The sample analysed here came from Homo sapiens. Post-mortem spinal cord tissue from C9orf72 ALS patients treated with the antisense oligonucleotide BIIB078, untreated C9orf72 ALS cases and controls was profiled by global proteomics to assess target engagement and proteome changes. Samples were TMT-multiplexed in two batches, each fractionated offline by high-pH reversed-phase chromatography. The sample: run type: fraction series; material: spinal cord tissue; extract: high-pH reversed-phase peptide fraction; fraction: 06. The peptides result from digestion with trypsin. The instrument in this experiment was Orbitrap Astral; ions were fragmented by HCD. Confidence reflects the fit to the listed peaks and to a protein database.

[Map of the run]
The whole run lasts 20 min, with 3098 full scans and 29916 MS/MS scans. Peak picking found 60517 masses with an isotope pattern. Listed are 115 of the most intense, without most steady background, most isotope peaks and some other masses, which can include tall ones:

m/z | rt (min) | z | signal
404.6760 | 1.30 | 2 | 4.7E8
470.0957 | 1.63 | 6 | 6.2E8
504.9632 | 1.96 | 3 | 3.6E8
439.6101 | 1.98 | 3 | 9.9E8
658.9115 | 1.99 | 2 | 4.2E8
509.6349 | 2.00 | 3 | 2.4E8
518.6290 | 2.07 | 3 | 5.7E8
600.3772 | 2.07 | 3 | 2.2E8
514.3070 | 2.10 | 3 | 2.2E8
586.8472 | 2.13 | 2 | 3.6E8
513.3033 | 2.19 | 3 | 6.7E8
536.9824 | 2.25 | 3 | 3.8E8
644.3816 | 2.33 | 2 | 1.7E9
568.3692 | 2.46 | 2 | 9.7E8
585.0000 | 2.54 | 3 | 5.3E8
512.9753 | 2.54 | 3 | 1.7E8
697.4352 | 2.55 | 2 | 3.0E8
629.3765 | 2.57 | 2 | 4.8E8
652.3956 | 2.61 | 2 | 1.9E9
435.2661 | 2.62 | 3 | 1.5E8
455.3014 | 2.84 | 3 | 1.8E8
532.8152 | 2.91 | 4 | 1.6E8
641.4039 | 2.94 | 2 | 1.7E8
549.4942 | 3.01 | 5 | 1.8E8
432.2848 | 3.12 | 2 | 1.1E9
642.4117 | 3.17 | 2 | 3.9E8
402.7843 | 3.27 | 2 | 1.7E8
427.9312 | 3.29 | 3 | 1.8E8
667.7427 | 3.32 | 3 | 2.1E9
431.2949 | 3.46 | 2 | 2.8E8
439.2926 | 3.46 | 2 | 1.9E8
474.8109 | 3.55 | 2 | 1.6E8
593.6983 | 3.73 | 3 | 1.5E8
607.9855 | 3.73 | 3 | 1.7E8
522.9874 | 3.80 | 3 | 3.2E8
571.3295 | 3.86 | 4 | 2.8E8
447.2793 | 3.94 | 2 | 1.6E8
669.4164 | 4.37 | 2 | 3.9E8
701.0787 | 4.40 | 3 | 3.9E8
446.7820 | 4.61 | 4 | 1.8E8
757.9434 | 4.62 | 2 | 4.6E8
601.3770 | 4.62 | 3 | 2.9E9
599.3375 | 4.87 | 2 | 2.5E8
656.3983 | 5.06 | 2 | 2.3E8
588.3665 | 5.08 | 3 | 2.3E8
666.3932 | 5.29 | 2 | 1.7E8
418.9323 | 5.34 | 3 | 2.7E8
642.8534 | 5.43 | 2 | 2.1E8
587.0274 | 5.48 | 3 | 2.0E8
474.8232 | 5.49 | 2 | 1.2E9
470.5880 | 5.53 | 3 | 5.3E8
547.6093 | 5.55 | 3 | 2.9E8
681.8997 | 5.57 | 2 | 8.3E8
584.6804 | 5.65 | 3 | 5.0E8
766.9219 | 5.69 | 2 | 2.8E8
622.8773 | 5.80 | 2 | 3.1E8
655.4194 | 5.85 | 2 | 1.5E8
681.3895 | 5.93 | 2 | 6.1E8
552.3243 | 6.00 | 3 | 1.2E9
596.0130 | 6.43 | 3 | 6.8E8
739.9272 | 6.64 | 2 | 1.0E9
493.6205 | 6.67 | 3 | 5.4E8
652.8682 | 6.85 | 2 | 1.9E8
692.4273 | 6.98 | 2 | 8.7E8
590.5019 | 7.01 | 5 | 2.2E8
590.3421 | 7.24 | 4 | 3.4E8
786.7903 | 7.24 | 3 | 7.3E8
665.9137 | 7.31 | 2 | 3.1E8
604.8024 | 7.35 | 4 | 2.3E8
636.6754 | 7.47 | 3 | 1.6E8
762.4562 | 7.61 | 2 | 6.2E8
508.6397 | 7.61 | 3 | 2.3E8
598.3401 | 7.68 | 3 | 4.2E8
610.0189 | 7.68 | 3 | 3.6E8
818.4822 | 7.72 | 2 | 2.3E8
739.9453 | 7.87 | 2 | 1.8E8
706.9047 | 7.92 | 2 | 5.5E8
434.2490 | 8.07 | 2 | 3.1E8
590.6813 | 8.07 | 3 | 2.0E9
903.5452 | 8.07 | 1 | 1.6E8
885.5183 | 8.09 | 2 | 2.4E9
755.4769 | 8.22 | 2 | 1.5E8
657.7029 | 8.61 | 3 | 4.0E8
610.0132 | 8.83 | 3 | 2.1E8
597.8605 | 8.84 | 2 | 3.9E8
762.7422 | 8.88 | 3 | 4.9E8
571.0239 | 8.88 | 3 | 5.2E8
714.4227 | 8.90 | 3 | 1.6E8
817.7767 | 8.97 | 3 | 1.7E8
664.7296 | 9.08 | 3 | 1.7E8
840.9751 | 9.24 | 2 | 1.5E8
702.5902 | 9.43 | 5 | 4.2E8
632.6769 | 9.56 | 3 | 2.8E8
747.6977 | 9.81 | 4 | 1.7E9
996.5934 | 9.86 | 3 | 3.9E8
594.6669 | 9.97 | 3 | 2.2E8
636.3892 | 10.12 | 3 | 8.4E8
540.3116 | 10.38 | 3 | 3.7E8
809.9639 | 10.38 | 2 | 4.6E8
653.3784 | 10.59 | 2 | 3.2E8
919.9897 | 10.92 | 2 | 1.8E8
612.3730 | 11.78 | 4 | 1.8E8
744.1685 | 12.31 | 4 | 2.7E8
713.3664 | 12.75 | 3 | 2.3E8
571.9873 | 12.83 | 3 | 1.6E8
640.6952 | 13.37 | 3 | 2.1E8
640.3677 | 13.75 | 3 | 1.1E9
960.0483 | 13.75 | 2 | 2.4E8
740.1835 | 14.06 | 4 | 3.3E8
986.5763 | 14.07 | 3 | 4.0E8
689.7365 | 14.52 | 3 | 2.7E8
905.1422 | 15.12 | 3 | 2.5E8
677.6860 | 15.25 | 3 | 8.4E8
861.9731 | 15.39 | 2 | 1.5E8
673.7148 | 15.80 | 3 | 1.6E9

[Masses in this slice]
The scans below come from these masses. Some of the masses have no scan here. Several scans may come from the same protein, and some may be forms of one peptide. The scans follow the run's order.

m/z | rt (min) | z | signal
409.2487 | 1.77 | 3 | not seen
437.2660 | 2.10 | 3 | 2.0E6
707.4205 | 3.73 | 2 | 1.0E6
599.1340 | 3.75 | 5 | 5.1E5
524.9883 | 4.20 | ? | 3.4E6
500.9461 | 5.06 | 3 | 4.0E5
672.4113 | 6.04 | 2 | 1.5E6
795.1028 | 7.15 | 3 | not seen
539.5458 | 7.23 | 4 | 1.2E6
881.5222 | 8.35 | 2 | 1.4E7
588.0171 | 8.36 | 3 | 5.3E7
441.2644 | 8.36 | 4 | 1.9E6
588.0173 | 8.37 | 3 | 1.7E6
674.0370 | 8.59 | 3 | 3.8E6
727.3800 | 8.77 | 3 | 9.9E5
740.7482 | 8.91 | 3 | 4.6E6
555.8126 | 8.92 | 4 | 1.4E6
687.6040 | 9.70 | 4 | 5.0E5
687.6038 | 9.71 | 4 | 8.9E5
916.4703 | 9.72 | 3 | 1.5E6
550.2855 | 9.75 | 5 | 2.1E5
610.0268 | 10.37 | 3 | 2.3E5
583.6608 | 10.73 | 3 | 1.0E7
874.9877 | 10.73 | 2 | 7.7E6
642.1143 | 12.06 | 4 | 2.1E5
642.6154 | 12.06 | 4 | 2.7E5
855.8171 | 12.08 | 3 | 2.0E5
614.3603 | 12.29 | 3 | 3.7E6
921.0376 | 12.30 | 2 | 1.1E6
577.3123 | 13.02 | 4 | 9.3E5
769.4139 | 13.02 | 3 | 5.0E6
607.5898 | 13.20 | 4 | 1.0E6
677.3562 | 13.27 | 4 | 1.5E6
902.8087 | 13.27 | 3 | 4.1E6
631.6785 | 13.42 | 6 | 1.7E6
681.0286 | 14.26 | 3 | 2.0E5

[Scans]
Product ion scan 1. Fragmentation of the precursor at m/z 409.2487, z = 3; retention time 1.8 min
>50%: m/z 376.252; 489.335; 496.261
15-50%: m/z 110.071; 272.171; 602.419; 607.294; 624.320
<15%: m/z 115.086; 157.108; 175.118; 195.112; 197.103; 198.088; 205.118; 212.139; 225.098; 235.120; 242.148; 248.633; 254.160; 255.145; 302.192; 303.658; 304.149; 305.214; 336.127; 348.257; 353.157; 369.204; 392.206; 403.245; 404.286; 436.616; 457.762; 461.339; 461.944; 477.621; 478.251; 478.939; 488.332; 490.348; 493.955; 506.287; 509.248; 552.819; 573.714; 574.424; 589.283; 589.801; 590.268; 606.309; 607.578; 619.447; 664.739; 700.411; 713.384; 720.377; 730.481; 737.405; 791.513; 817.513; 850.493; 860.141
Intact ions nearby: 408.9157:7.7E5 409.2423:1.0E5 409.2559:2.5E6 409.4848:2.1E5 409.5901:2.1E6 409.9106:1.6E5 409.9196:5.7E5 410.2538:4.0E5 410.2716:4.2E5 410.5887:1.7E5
Sequence: [TMTpro]-ALLQSHPR
Confidence: high
From: Carnitine O-acetyltransferase (CRAT, P43155)
Fragment assignments:
175.12: y1
272.17: y2
205.12: y3²⁺
496.26: y4
248.63: y4²⁺
624.32: y5
737.41: y6
369.20: y6²⁺
850.49: y7
376.25: b1
489.34: b2
602.42: b3
730.48: b4
817.51: b5
157.11: y1-H2O
254.16: y2-H2O
255.15: y2-NH3
392.21: y3-NH3
478.25: y4-H2O
606.31: y5-H2O
607.29: y5-NH3
303.66: y5-H2O²⁺
304.15: y5-NH3²⁺
720.38: y6-NH3
348.26: a1
461.34: a2
574.42: a3
403.25: precursor-H2O³⁺
197.10: int. SH-CO
225.10: int. SH
235.12: int. HP
242.15: int. LQ
353.16: int. QSH
110.07: H immonium
305.21: cleaved tag

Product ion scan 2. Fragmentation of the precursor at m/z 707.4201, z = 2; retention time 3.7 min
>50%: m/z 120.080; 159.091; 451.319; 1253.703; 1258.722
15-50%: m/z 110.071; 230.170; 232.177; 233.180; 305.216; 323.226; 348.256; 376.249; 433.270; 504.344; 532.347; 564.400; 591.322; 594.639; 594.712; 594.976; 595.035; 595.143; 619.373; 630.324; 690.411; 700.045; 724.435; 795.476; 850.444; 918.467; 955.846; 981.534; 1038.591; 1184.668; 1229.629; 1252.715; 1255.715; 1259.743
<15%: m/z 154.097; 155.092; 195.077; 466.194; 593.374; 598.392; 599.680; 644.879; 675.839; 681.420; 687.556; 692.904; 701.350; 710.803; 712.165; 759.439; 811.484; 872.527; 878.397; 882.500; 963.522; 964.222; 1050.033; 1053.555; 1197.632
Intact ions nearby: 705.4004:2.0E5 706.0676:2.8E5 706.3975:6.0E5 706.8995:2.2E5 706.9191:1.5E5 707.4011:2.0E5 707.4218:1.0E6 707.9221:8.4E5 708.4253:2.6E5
Sequence: [TMTpro]-AGVSAC[Carbamidomethyl]IK[TMTpro]
Confidence: high
From: Tetraspanin-8 (TSPAN8, P19075)
Fragment assignments:
451.32: y1
564.40: y2
724.44: y3
795.48: y4
882.50: y5
1038.59: y7
376.25: b1
433.27: b2
532.35: b3
619.37: b4
690.41: b5
850.44: b6
963.52: b7
348.26: a1
504.34: a3
305.22: cleaved tag

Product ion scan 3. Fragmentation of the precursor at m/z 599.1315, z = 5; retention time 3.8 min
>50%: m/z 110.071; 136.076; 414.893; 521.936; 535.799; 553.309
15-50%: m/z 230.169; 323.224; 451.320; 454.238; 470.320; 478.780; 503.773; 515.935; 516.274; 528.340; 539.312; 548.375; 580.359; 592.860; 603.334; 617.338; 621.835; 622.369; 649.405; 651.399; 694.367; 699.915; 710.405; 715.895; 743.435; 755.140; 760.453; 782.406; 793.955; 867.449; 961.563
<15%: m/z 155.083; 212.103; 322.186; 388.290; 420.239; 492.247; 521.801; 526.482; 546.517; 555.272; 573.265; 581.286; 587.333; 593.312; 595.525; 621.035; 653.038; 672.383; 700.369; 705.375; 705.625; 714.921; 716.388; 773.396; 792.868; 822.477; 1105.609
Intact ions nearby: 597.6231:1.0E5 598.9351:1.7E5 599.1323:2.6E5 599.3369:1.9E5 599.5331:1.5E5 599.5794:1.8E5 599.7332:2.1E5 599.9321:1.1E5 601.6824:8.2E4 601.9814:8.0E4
Sequence: [TMTpro]-RGQTC[Carbamidomethyl]VVHYTGMLEDGK[TMTpro]K[TMTpro]
Confidence: high
From: Peptidyl-prolyl cis-trans isomerase FKBP1A (FKBP1A, P62942)
Fragment assignments:
451.32: y1
528.34: y4²⁺
592.86: y5²⁺
649.41: y6²⁺
714.92: y7²⁺
743.44: y8²⁺
793.96: y9²⁺
454.24: b5²⁺
503.77: b6²⁺
1105.61: b7
553.31: b7²⁺
621.84: b8²⁺
414.89: b8³⁺
782.41: b11²⁺
521.94: b11³⁺
694.37: b9-H2O²⁺
773.40: b11-H2O²⁺
595.53: precursor-H2O⁵⁺
110.07: H immonium
136.08: Y immonium

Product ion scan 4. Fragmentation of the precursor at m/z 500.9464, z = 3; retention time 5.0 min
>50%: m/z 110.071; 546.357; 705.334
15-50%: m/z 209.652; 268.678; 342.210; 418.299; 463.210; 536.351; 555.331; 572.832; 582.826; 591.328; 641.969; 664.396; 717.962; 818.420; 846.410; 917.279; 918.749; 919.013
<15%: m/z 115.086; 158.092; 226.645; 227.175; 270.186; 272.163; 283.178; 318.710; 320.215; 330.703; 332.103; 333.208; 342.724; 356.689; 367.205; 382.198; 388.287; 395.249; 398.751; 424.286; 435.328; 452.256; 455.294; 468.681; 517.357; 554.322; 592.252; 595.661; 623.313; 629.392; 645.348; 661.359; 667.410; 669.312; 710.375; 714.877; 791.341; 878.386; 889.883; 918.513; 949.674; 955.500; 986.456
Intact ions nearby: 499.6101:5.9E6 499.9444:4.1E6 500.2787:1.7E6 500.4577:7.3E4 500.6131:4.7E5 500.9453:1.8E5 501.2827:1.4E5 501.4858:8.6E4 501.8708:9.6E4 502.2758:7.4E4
Sequence: [TMTpro]-LQHLLEAC[Carbamidomethyl]GR
Confidence: high
From: Pyrroline-5-carboxylate reductase 3 (PYCR3, Q53H96)
Fragment assignments:
463.21: y4
592.25: y5
705.33: y6
818.42: y7
418.30: b1
546.36: b2
342.21: b3²⁺
398.75: b4²⁺
455.29: b5²⁺
555.33: b7²⁺
158.09: y1-NH3
333.21: b3-H2O²⁺
110.07: H immonium

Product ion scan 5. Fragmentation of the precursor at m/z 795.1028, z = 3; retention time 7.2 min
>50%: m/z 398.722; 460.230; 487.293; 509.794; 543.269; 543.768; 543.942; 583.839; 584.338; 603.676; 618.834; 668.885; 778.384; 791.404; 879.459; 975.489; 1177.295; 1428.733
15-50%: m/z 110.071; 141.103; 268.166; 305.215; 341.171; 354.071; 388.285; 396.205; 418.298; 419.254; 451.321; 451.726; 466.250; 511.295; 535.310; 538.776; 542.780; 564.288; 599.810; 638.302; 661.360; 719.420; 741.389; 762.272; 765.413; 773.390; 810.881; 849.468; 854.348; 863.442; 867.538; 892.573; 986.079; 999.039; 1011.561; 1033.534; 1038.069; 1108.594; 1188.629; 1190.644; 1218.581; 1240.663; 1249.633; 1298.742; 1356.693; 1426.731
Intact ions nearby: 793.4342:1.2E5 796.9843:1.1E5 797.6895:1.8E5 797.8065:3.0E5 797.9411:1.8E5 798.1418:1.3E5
Sequence: [TMTpro]-FSDHAGPSIPPAVSYTK[TMTpro] with an M+1 precursor
Confidence: low
From: Serine/threonine-protein kinase MARK1 (MARK1, Q9P0L2), if the peptide is right
Fragment assignments:
451.32: y1
535.31: y7²⁺
583.84: y8²⁺
791.40: b4
396.21: b4²⁺
460.23: b6²⁺
741.39: b12²⁺
773.39: b4-H2O
543.27: b8-H2O²⁺
599.81: b9-H2O²⁺
110.07: H immonium
305.22: cleaved tag
543.77: b8-H2O²⁺ iso1
584.34: y8²⁺ iso1

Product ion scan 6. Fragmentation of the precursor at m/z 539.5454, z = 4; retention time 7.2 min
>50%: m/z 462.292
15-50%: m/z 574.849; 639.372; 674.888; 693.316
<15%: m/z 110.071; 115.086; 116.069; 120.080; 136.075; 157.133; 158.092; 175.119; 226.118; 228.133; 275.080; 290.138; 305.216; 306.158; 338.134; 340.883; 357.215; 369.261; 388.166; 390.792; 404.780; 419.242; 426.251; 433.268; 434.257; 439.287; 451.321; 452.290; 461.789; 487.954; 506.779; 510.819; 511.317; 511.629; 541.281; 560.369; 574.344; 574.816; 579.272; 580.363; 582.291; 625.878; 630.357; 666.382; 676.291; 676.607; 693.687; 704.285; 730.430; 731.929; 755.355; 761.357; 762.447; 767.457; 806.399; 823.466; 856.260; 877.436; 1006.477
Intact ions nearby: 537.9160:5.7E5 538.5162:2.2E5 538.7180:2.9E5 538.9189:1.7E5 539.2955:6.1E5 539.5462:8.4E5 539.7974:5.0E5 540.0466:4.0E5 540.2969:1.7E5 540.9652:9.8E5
Sequence: [TMTpro]-K[TMTpro]ADPQEAINC[Carbamidomethyl]LMR with an M+1 precursor
Confidence: high
From: Alpha-soluble NSF attachment protein (NAPA, P54920)
Fragment assignments:
175.12: y1
306.16: y2
419.24: y3
579.27: y4
290.14: y4²⁺
693.32: y5
806.40: y6
877.44: y7
1006.48: y8
369.26: b1²⁺
404.78: b2²⁺
462.29: b3²⁺
510.82: b4²⁺
574.85: b5²⁺
639.37: b6²⁺
674.89: b7²⁺
158.09: y1-NH3
676.29: y5-NH3
630.36: b6-H2O²⁺
226.12: int. PQ
228.13: int. IN
275.08: int. NC[Carbamidomethyl]
388.17: int. INC[Carbamidomethyl]
305.22: cleaved tag
511.32: b4²⁺ iso1

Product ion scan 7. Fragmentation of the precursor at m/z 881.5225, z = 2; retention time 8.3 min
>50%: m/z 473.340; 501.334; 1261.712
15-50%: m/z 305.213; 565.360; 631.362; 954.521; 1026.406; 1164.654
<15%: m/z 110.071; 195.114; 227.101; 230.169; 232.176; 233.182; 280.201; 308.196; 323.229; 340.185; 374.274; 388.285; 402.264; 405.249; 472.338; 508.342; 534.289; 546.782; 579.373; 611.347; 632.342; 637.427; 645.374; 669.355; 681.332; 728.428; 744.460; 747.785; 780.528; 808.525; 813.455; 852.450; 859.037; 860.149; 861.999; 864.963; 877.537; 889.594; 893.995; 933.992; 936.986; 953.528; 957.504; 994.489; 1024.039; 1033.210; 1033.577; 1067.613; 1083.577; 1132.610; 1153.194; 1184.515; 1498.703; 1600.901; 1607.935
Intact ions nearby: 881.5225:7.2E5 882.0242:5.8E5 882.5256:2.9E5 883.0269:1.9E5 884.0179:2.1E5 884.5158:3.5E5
Sequence: [TMTpro]-PVPPLPEYGGK[TMTpro]
Confidence: high
From: ATP synthase peripheral stalk subunit b, mitochondrial (ATP5PB, P24539)
Fragment assignments:
508.34: y2
565.36: y3
728.43: y4
954.52: y6
1067.61: y7
1164.65: y8
1261.71: y9
631.36: y9²⁺
402.26: b1
501.33: b2
808.53: b5
374.27: a1
473.34: a2
780.53: a5
195.11: int. PP
227.10: int. PE
308.20: int. PPL
340.19: int. LPE
405.25: int. PPLP
534.29: int. PPLPE
305.21: cleaved tag

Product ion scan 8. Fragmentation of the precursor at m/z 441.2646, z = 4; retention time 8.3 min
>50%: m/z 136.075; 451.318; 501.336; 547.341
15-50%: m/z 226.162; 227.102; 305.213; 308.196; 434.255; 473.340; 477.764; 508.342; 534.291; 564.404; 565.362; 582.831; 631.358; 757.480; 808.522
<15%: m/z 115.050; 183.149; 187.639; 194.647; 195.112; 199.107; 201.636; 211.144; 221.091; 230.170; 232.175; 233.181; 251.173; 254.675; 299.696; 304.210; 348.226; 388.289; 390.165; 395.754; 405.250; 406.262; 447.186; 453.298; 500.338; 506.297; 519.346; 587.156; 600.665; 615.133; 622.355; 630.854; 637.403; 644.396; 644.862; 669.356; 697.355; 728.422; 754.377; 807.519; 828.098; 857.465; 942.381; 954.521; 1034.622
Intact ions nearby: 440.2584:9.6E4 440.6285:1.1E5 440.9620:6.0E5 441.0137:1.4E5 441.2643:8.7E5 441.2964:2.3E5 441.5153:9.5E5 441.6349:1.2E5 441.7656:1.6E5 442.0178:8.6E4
Same neutral mass as scan 7, at another charge and at about the same time. Recurring here: that scan's b2, b5, y2, y3, y4, y6 and y9²⁺.
Sequence: [TMTpro]-PVPPLPEYGGK[TMTpro]
Confidence: high
From: ATP synthase peripheral stalk subunit b, mitochondrial (ATP5PB, P24539)
Fragment assignments:
451.32: y1
226.16: y1²⁺
508.34: y2
254.68: y2²⁺
565.36: y3
728.42: y4
857.47: y5
954.52: y6
477.76: y6²⁺
582.83: y8²⁺
631.36: y9²⁺
501.34: b2
808.52: b5
1034.62: b7
622.36: y9-H2O²⁺
473.34: a2
115.05: int. GG
183.15: int. PL-CO
195.11: int. PP
199.11: int. PE-CO
211.14: int. PL
221.09: int. YG
227.10: int. PE
308.20: int. PPL
390.17: int. PEY
405.25: int. PPLP
447.19: int. PEYG
534.29: int. PPLPE
697.36: int. PPLPEY
136.08: Y immonium
305.21: cleaved tag

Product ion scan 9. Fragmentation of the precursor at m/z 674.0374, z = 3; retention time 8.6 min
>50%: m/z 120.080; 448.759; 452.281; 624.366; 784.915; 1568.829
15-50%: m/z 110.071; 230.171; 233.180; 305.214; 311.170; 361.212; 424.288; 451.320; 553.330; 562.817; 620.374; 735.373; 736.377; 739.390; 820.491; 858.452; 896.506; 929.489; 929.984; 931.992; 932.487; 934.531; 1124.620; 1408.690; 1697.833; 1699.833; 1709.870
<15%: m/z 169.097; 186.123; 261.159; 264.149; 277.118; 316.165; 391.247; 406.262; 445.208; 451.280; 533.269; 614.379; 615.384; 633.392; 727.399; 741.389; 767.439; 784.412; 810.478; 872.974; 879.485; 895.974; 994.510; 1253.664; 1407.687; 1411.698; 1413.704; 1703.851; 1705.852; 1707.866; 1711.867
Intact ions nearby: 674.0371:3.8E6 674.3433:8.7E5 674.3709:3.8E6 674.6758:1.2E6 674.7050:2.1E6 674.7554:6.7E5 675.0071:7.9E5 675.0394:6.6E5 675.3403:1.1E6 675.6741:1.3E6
Sequence: [TMTpro]-FPAFELDSSK[TMTpro]RD
Confidence: high
From: LanC-like protein 2 (LANCL2, Q9NS86)
Fragment assignments:
896.51: y5
448.76: y5²⁺
1124.62: y7
562.82: y7²⁺
1253.66: y8
1568.83: y11
784.92: y11²⁺
452.28: b1
620.37: b3
767.44: b4
879.49: y5-NH3
994.51: y6-NH3
424.29: a1
316.17: int. PAF
445.21: int. PAFE
120.08: F immonium
305.21: cleaved tag

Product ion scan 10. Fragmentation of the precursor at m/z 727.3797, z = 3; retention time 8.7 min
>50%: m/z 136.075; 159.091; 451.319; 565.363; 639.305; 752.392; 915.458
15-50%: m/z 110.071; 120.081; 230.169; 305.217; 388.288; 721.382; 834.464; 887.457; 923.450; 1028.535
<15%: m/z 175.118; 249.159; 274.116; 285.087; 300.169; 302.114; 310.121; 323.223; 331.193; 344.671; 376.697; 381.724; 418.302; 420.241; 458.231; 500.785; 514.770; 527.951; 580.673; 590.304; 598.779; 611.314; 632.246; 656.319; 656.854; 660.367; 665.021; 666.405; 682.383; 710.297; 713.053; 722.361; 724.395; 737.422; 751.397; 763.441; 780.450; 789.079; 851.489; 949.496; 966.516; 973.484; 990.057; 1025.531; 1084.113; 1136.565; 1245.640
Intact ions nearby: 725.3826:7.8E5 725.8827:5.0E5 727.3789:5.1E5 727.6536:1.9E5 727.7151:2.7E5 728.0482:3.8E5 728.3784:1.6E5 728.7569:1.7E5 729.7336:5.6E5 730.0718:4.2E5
Sequence: [TMTpro]-SSC[Carbamidomethyl]IYLWDANTNK[TMTpro]
Confidence: high
From: WD repeat-containing protein 19 (WDR19, Q8NEZ3)
Fragment assignments:
451.32: y1
565.36: y2
666.41: y3
780.45: y4
851.49: y5
966.52: y6
639.31: b3
752.39: b4
915.46: b5
1028.54: b6
381.72: y4-H2O²⁺
834.46: y5-NH3
949.50: y6-NH3
611.31: a3
724.40: a4
887.46: a5
721.38: precursor-H2O³⁺
274.12: int. WD-CO
300.17: int. LW
302.11: int. WD
136.08: Y immonium
159.09: W immonium

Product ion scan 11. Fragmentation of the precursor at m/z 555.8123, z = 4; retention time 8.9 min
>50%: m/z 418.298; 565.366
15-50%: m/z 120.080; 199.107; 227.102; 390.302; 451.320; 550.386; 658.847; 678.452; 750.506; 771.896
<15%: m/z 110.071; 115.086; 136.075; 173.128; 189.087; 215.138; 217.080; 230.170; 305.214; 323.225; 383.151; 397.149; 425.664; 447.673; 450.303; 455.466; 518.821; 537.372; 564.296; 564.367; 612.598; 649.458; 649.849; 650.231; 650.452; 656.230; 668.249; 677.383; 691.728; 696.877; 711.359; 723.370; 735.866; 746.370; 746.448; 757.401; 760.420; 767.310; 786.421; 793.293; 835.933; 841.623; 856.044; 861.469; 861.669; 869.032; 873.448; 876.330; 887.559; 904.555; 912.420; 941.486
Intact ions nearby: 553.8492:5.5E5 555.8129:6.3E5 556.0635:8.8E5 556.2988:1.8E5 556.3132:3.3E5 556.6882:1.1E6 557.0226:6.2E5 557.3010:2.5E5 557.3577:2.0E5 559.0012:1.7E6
Sequence: [TMTpro]-LFLPEGPC[Carbamidomethyl]DHTVVK[TMTpro]
Confidence: high
From: Superkiller complex protein 2 (SKIC2, Q15477)
Fragment assignments:
451.32: y1
550.39: y2
649.46: y3
750.51: y4
887.56: y5
658.85: y9²⁺
723.37: y10²⁺
771.90: y11²⁺
418.30: b1
565.37: b2
678.45: b3
904.56: b5
735.87: b10²⁺
835.93: b12²⁺
649.85: y9-H2O²⁺
390.30: a1
537.37: a2
650.45: a3
199.11: int. PE-CO
227.10: int. PE
656.23: int. PEGPC[Carbamidomethyl]D
110.07: H immonium
120.08: F immonium
305.21: cleaved tag

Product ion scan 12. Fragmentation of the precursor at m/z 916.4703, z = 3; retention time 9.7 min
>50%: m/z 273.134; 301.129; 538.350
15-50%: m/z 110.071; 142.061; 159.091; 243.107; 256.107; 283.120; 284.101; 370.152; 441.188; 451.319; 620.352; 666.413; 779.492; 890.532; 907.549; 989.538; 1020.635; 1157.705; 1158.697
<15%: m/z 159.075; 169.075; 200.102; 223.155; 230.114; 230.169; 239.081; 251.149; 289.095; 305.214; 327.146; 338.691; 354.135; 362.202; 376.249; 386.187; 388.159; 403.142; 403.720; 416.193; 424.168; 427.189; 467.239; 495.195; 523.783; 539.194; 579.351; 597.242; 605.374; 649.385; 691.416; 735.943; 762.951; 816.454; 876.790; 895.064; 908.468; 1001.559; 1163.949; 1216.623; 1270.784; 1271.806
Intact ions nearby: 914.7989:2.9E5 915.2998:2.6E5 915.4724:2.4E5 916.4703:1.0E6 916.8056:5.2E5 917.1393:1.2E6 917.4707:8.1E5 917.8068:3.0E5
Sequence: NWSAAGNAFC[Carbamidomethyl]QAAQLHLQLQSK[TMTpro]
Confidence: fairly high
From: Alpha-soluble NSF attachment protein (NAPA, P54920)
Fragment assignments:
451.32: y1
538.35: y2
666.41: y3
779.49: y4
907.55: y5
1020.64: y6
1157.71: y7
579.35: y7²⁺
1270.78: y8
301.13: b2
388.16: b3
649.39: y3-NH3
890.53: y5-NH3
691.42: y9-NH3²⁺
283.12: b2-H2O
284.10: b2-NH3
370.15: b3-H2O
441.19: b4-H2O
273.13: a2
159.08: int. SA
200.10: int. QA
223.16: int. LH-CO
230.11: int. SAA
243.11: int. AGN
251.15: int. LH
289.10: int. C[Carbamidomethyl]Q
416.19: int. WSAA
110.07: H immonium
159.09: W immonium
305.21: cleaved tag

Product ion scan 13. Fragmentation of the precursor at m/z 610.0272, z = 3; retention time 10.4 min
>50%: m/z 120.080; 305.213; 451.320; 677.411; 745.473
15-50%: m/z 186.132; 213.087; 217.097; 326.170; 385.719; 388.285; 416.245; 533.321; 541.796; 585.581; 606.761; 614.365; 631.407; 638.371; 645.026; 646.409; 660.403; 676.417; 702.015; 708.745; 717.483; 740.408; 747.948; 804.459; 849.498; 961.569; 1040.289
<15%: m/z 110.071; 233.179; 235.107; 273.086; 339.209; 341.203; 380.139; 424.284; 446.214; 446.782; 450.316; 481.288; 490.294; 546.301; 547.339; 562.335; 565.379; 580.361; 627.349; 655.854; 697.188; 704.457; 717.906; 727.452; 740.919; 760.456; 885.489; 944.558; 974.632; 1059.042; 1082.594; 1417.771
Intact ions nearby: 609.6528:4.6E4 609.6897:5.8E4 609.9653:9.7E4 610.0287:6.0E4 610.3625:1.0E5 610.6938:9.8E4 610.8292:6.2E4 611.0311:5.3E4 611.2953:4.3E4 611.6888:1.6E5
Sequence: [TMTpro]-VELVFSATPEK[TMTpro]
Confidence: high
From: Tensin-3 (TNS3, Q68CZ2)
Fragment assignments:
451.32: y1
580.36: y2
677.41: y3
339.21: y3²⁺
849.50: y5
533.32: b2
646.41: b3
745.47: b4
760.46: y4-H2O
416.25: y5-H2O²⁺
961.57: b6-H2O
717.48: a4
120.08: F immonium
305.21: cleaved tag

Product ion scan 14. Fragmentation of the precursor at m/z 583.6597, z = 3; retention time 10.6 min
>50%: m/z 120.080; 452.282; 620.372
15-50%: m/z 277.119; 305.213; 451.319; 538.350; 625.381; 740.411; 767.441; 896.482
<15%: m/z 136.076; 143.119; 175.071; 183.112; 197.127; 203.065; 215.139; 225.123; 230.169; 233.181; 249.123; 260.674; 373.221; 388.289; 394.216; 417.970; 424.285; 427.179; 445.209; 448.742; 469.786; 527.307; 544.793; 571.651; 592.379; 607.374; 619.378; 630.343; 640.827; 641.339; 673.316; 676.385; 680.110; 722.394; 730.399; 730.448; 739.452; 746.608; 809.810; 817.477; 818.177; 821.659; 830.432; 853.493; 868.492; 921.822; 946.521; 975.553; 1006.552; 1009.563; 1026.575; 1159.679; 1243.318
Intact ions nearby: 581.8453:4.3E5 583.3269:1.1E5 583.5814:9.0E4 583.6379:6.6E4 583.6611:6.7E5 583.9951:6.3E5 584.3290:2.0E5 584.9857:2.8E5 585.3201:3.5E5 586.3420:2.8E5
Relative to scan 9, the neutral mass is about 271.13 Da lighter. The peaks in common include scan 9's b1, b3 and b4. Shifted by that mass: that scan's y5 to 625.38 (y3 here), y7 to 853.49 (y5 here).
Sequence: [TMTpro]-FPAFELDSSK[TMTpro]
Confidence: high
From: LanC-like protein 2 (LANCL2, Q9NS86)
Fragment assignments:
451.32: y1
538.35: y2
625.38: y3
740.41: y4
853.49: y5
452.28: b1
620.37: b3
767.44: b4
896.48: b5
1009.56: b6
260.67: y2-H2O²⁺
607.37: y3-H2O
722.39: y4-H2O
424.29: a1
592.38: a3
868.49: a5
175.07: int. SS
203.07: int. DS
249.12: int. FE-CO
277.12: int. FE
445.21: int. PAFE
673.32: int. PAFELD
120.08: F immonium
305.21: cleaved tag

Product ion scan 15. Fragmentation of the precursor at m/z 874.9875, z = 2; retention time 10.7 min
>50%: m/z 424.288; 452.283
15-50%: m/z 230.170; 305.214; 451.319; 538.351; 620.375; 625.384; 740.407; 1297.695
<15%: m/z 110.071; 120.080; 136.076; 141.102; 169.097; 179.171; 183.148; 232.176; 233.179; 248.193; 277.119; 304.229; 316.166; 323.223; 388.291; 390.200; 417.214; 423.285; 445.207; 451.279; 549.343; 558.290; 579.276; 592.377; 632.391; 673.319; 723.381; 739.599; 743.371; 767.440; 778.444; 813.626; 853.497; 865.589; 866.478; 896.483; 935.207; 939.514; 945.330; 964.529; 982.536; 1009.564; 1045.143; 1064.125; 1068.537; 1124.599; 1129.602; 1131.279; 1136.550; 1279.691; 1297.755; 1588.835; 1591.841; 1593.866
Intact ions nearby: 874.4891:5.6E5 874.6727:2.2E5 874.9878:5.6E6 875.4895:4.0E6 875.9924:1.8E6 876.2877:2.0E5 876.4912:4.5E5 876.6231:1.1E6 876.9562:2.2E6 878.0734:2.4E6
Same neutral mass as scan 14, at another charge and at about the same time. The peaks in common include scan 14's b4, b5, b6, y1, y2, y3, y4 and y5.
Sequence: [TMTpro]-FPAFELDSSK[TMTpro]
Confidence: high
From: LanC-like protein 2 (LANCL2, Q9NS86)
Fragment assignments:
451.32: y1
538.35: y2
625.38: y3
740.41: y4
853.50: y5
982.54: y6
1129.60: y7
1297.70: y9
452.28: b1
620.38: b3
767.44: b4
896.48: b5
1009.56: b6
1124.60: b7
723.38: y4-NH3
964.53: y6-H2O
1279.69: y9-H2O
424.29: a1
592.38: a3
866.48: precursor-NH3²⁺
141.10: int. PA-CO
169.10: int. PA
277.12: int. FE
316.17: int. PAF
390.20: int. FEL
445.21: int. PAFE
558.29: int. PAFEL
673.32: int. PAFELD
120.08: F immonium
305.21: cleaved tag

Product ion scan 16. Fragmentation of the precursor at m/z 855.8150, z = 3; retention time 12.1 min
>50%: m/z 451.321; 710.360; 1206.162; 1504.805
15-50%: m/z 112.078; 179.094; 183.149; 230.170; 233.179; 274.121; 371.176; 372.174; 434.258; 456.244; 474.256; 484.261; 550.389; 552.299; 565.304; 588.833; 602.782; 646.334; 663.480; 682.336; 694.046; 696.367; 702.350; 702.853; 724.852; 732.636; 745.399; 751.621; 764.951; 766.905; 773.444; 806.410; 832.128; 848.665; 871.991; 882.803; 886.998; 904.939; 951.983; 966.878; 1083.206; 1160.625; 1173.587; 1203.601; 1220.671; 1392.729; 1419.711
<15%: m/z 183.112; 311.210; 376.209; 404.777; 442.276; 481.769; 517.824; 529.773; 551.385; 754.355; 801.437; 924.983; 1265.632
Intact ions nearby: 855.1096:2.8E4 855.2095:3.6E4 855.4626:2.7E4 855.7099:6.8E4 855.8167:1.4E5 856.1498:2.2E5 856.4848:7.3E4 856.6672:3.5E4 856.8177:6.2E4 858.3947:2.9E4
Sequence: [TMTpro]-IDREELC[Carbamidomethyl]AQIPLC[Carbamidomethyl]LVK[TMTpro]
Confidence: high
From: Protocadherin gamma-A3 (PCDHGA3, Q9Y5H0)
Fragment assignments:
451.32: y1
550.39: y2
663.48: y3
474.26: b5²⁺
646.33: b8²⁺
1419.71: b9
710.36: b9²⁺
766.91: b10²⁺
871.99: b12²⁺
951.98: b13²⁺
801.44: b4-NH3
1203.60: b7-NH3
371.18: int. PLC[Carbamidomethyl]
372.17: int. EEL
484.26: int. IPLC[Carbamidomethyl]

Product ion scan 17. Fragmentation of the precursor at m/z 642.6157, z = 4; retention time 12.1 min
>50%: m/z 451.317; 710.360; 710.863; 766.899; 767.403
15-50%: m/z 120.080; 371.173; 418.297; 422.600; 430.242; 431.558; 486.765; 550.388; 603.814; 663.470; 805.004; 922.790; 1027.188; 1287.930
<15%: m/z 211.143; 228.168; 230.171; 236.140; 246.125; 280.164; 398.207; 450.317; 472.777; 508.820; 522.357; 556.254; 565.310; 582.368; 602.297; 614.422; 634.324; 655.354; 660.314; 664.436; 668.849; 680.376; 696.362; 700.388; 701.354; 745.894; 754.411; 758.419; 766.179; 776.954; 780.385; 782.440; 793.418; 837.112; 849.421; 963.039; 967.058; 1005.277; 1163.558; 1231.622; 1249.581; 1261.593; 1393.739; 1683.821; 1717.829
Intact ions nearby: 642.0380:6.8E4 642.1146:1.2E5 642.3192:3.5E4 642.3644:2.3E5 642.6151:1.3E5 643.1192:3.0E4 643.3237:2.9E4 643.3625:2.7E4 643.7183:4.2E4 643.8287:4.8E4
Sequence: [TMTpro]-IDREELC[Carbamidomethyl]AQIPLC[Carbamidomethyl]LVK[TMTpro] with an M+2 precursor
Confidence: fairly high
From: Protocadherin gamma-A3 (PCDHGA3, Q9Y5H0)
Fragment assignments:
451.32: y1
550.39: y2
663.47: y3
418.30: b1
710.36: b9²⁺
766.90: b10²⁺
602.30: b7-NH3²⁺
701.35: b9-H2O²⁺
371.17: int. PLC[Carbamidomethyl]
710.86: b9²⁺ iso1
767.40: b10²⁺ iso1

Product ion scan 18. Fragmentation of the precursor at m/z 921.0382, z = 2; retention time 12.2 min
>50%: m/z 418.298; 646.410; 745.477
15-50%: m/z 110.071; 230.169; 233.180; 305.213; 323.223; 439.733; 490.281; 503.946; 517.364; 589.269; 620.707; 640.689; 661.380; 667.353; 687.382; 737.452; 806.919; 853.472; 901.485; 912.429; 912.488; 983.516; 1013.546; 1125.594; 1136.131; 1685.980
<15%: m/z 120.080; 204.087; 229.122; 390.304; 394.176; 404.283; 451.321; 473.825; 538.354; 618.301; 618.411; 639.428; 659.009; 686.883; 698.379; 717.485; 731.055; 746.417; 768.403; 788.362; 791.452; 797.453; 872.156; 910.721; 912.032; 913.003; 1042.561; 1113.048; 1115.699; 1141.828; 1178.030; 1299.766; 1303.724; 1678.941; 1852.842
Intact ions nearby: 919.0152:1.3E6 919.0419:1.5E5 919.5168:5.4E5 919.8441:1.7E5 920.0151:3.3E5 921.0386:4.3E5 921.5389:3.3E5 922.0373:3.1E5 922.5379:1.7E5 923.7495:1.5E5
Sequence: [TMTpro]-LVEVLEGVC[Carbamidomethyl]SK[TMTpro]
Confidence: high
From: Protein disulfide isomerase CRELD1 (CRELD1, Q96HD1)
Fragment assignments:
451.32: y1
538.35: y2
698.38: y3
797.45: y4
983.52: y6
418.30: b1
517.36: b2
646.41: b3
745.48: b4
1303.72: b9
390.30: a1
618.41: a3
717.49: a4
912.03: precursor-H2O²⁺
305.21: cleaved tag

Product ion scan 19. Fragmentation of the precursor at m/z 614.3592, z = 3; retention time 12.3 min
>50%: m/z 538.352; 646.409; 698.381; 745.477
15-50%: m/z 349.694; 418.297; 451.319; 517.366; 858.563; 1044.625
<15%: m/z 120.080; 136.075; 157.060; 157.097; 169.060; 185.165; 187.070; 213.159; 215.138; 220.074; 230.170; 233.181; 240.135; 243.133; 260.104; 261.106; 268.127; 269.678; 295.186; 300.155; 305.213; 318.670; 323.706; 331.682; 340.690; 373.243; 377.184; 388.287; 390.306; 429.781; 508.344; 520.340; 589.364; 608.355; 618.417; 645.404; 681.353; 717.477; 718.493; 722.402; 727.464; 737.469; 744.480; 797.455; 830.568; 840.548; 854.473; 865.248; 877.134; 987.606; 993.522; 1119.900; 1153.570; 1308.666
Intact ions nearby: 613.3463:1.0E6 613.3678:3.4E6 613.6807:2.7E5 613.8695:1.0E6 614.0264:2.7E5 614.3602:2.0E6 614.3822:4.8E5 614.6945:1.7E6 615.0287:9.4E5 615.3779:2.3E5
The same neutral mass as scan 18, in a different charge state and at about the same time. The peaks in common include scan 18's b1, b2, b3, b4, y1, y2, y3 and y4.
Sequence: [TMTpro]-LVEVLEGVC[Carbamidomethyl]SK[TMTpro]
Confidence: high
From: Protein disulfide isomerase CRELD1 (CRELD1, Q96HD1)
Fragment assignments:
451.32: y1
538.35: y2
269.68: y2²⁺
698.38: y3
349.69: y3²⁺
797.46: y4
854.47: y5
418.30: b1
517.37: b2
646.41: b3
745.48: b4
858.56: b5
987.61: b6
1044.63: b7
520.34: y2-H2O
681.35: y3-NH3
340.69: y3-H2O²⁺
727.46: b4-H2O
840.55: b5-H2O
390.31: a1
618.42: a3
717.48: a4
830.57: a5
608.36: precursor-H2O³⁺
157.10: int. GV
169.06: int. EG-H2O
185.17: int. VL-CO
187.07: int. EG
213.16: int. VL
215.14: int. LE-CO
243.13: int. LE
260.10: int. VC[Carbamidomethyl]
300.16: int. LEG
305.21: cleaved tag

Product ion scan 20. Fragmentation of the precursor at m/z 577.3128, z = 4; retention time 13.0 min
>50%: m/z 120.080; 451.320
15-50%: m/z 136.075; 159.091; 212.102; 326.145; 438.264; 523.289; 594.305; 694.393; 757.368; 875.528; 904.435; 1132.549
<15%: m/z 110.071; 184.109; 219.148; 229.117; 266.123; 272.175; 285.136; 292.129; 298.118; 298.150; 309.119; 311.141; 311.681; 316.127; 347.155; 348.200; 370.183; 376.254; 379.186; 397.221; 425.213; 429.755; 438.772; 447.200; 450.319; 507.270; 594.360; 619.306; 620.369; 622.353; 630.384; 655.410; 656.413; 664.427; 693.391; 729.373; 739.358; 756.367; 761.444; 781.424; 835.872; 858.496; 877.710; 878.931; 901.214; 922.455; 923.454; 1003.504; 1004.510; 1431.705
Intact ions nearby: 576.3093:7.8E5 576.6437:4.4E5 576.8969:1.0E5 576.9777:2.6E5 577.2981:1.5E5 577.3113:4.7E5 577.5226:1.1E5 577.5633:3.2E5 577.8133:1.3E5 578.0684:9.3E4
Sequence: [TMTpro]-N[Deamidated]SSYFVEWIPNNVK[TMTpro]
Confidence: fairly high
From: Tubulin beta-2A chain (TUBB2A, Q13885) (or a close relative)
Fragment assignments:
451.32: y1
664.43: y3
875.53: y5
438.26: y5²⁺
507.27: b2
594.31: b3
757.37: b4
904.44: b5
1003.50: b6
1132.55: b7
1431.71: b9
761.44: y4-NH3
858.50: y5-NH3
429.76: y5-NH3²⁺
693.39: y9-NH3²⁺
739.36: b4-H2O
729.37: a4
184.11: int. PN-CO
212.10: int. PN
229.12: int. VE
298.12: int. EW-H2O
311.14: int. YF
316.13: int. EW
326.15: int. PNN
397.22: int. WIP
425.21: int. PNNV
120.08: F immonium
136.08: Y immonium
159.09: W immonium
1004.51: b6 iso1

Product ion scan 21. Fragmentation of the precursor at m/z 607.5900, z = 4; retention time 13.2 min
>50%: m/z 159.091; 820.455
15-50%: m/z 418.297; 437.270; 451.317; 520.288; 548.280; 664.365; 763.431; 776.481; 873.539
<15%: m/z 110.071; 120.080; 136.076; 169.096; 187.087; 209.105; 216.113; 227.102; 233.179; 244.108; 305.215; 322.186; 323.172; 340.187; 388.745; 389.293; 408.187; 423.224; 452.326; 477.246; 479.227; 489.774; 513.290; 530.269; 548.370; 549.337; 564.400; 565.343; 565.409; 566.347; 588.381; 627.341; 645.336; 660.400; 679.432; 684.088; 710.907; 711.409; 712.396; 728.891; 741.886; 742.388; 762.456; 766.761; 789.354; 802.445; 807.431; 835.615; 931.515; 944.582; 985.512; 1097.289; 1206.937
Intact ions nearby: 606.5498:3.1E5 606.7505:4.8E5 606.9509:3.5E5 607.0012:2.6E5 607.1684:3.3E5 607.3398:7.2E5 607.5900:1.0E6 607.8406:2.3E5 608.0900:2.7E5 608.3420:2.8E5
Sequence: [TMTpro]-IMDVGWPELHAPPLDK[TMTpro] with an M+1 precursor
Confidence: high
From: Tensin-3 (TNS3, Q68CZ2)
Fragment assignments:
451.32: y1
566.35: y2
679.43: y3
776.48: y4
388.75: y4²⁺
873.54: y5
437.27: y5²⁺
944.58: y6
710.91: y10²⁺
418.30: b1
549.34: b2
664.37: b3
763.43: b4
820.46: b5
741.89: b10²⁺
802.45: b5-H2O
169.10: int. AP
216.11: int. GW-CO
227.10: int. PE
244.11: int. GW
322.19: int. LHA
340.19: int. PEL
423.22: int. PPLD
477.25: int. PELH
548.28: int. PELHA
645.34: int. PELHAP
110.07: H immonium
159.09: W immonium
305.22: cleaved tag
711.41: y10²⁺ iso1
742.39: b10²⁺ iso1

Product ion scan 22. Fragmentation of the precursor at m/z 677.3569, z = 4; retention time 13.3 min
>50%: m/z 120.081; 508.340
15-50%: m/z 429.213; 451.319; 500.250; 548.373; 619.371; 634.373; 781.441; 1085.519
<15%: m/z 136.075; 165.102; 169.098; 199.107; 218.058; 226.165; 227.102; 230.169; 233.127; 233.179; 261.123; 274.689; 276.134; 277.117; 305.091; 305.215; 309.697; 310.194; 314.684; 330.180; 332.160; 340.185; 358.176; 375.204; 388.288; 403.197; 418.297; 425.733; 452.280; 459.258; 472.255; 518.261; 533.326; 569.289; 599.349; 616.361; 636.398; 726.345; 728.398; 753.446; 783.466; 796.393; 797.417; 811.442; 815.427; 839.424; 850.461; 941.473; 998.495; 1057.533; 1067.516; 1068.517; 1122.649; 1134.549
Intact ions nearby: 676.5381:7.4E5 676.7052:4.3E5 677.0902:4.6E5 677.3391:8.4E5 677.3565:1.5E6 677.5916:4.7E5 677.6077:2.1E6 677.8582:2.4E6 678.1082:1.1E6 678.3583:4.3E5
Sequence: [TMTpro]-LDTFC[Carbamidomethyl]GSPPYAAPELFQGK[TMTpro]
Confidence: high
From: Serine/threonine-protein kinase MARK1 (MARK1, Q9P0L2) (or a close relative)
Fragment assignments:
451.32: y1
226.17: y1²⁺
508.34: y2
636.40: y3
783.47: y4
1122.65: y7
811.44: y12²⁺
418.30: b1
533.33: b2
634.37: b3
781.44: b4
941.47: b5
998.50: b6
1085.52: b7
619.37: y3-NH3
310.19: y3-NH3²⁺
616.36: b3-H2O
1067.52: b7-H2O
753.45: a4
1057.53: a7
169.10: int. AP
199.11: int. PE-CO
218.06: int. C[Carbamidomethyl]G
227.10: int. PE
233.13: int. PY-CO
261.12: int. PY
276.13: int. FQ
305.09: int. C[Carbamidomethyl]GS
332.16: int. PYA
340.19: int. PEL
358.18: int. PPY
403.20: int. PYAA
429.21: int. PPYA
500.25: int. PPYAA
518.26: int. ELFQ
120.08: F immonium
136.08: Y immonium
305.22: cleaved tag
1068.52: b7-H2O iso1

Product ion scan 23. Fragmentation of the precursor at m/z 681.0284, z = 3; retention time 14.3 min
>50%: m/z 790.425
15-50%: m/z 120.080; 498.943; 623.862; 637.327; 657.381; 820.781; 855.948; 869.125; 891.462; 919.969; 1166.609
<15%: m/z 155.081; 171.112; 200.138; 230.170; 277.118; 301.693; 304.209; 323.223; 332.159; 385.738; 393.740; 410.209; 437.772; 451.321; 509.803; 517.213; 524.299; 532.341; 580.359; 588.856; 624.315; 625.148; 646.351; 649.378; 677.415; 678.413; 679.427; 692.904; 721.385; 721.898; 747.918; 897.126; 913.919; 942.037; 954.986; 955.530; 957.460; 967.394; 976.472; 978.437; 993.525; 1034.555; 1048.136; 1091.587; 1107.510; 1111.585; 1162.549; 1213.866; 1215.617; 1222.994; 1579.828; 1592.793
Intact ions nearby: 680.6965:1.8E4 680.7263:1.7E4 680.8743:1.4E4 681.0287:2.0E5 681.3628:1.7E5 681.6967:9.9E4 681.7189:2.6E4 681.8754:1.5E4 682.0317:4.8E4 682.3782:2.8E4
Sequence: [TMTpro]-IPDRPYSLFEGMAGAI
Confidence: low
From: LanC-like protein 2 (LANCL2, Q9NS86), if the peptide is right
Fragment assignments:
393.74: b4²⁺
623.86: b8²⁺
1579.83: b11
790.43: b11²⁺
855.95: b12²⁺
891.46: b13²⁺
919.97: b14²⁺
120.08: F immonium

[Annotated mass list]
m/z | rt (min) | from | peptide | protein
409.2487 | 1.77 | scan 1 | [TMTpro]-ALLQSHPR | CRAT
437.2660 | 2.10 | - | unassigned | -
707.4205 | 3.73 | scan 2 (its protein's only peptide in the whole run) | [TMTpro]-AGVSAC[Carbamidomethyl]IK[TMTpro] | TSPAN8 (rests on one peptide)
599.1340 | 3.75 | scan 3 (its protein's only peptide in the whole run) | [TMTpro]-RGQTC[Carbamidomethyl]VVHYTGMLEDGK[TMTpro]K[TMTpro] | FKBP1A (rests on one peptide)
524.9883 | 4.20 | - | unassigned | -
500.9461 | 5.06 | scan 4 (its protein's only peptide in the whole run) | [TMTpro]-LQHLLEAC[Carbamidomethyl]GR | PYCR3 (rests on one peptide)
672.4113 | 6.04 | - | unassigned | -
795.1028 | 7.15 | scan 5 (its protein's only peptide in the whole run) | [TMTpro]-FSDHAGPSIPPAVSYTK[TMTpro] with an M+1 precursor (uncertain) | MARK1, if the peptide is right (rests on one peptide)
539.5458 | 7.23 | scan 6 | [TMTpro]-K[TMTpro]ADPQEAINC[Carbamidomethyl]LMR with an M+1 precursor | NAPA
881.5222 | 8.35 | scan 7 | [TMTpro]-PVPPLPEYGGK[TMTpro] | ATP5PB
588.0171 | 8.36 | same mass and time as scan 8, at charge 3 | [TMTpro]-PVPPLPEYGGK[TMTpro] | ATP5PB
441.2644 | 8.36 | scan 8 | [TMTpro]-PVPPLPEYGGK[TMTpro] | ATP5PB
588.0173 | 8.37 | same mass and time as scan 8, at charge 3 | [TMTpro]-PVPPLPEYGGK[TMTpro] | ATP5PB
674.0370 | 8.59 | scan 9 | [TMTpro]-FPAFELDSSK[TMTpro]RD | LANCL2
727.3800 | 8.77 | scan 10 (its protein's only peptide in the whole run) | [TMTpro]-SSC[Carbamidomethyl]IYLWDANTNK[TMTpro] | WDR19 (rests on one peptide)
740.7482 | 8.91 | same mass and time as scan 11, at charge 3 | [TMTpro]-LFLPEGPC[Carbamidomethyl]DHTVVK[TMTpro] | SKIC2
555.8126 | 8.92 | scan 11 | [TMTpro]-LFLPEGPC[Carbamidomethyl]DHTVVK[TMTpro] | SKIC2
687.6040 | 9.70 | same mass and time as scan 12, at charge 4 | NWSAAGNAFC[Carbamidomethyl]QAAQLHLQLQSK[TMTpro] | NAPA
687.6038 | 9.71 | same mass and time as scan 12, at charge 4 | NWSAAGNAFC[Carbamidomethyl]QAAQLHLQLQSK[TMTpro] | NAPA
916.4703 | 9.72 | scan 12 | NWSAAGNAFC[Carbamidomethyl]QAAQLHLQLQSK[TMTpro] | NAPA
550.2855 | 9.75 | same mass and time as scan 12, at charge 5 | NWSAAGNAFC[Carbamidomethyl]QAAQLHLQLQSK[TMTpro] | NAPA
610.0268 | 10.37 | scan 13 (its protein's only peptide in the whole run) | [TMTpro]-VELVFSATPEK[TMTpro] | TNS3 (rests on one peptide)
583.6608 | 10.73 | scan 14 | [TMTpro]-FPAFELDSSK[TMTpro] | LANCL2
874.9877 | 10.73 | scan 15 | [TMTpro]-FPAFELDSSK[TMTpro] | LANCL2
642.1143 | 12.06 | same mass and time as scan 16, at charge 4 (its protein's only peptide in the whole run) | [TMTpro]-IDREELC[Carbamidomethyl]AQIPLC[Carbamidomethyl]LVK[TMTpro] | PCDHGA3 (rests on one peptide)
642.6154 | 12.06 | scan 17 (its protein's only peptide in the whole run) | [TMTpro]-IDREELC[Carbamidomethyl]AQIPLC[Carbamidomethyl]LVK[TMTpro] with an M+2 precursor | PCDHGA3 (rests on one peptide)
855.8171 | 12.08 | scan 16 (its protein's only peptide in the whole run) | [TMTpro]-IDREELC[Carbamidomethyl]AQIPLC[Carbamidomethyl]LVK[TMTpro] | PCDHGA3 (rests on one peptide)
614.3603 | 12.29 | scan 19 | [TMTpro]-LVEVLEGVC[Carbamidomethyl]SK[TMTpro] | CRELD1
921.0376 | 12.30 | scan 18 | [TMTpro]-LVEVLEGVC[Carbamidomethyl]SK[TMTpro] | CRELD1
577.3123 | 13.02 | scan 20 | [TMTpro]-N[Deamidated]SSYFVEWIPNNVK[TMTpro] | TUBB2A (or a close relative)
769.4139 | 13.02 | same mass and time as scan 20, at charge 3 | [TMTpro]-N[Deamidated]SSYFVEWIPNNVK[TMTpro] | TUBB2A (or a close relative)
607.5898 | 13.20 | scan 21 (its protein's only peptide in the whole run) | [TMTpro]-IMDVGWPELHAPPLDK[TMTpro] with an M+1 precursor | TNS3 (rests on one peptide)
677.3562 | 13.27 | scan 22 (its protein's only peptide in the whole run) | [TMTpro]-LDTFC[Carbamidomethyl]GSPPYAAPELFQGK[TMTpro] | MARK1 (or a close relative) (rests on one peptide)
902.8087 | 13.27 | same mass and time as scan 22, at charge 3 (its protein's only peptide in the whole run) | [TMTpro]-LDTFC[Carbamidomethyl]GSPPYAAPELFQGK[TMTpro] | MARK1 (or a close relative) (rests on one peptide)
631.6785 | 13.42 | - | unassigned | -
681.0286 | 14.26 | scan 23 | [TMTpro]-IPDRPYSLFEGMAGAI (uncertain) | LANCL2, if the peptide is right

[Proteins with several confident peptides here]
- Scans 6 and 12: 2 peptides of Alpha-soluble NSF attachment protein (NAPA, P54920). These scans cover residues 57-78 and 94-106 of its 295 residues.
- Scans 9, 14 and 15: 2 peptides of LanC-like protein 2 (LANCL2, Q9NS86). These scans cover residues 439-450 of its 450 residues. Scan 23 may belong here too.
- Scans 13 and 21: 2 peptides of Tensin-3 (TNS3, Q68CZ2). These scans cover residues 68-83 and 294-304 of its 1445 residues.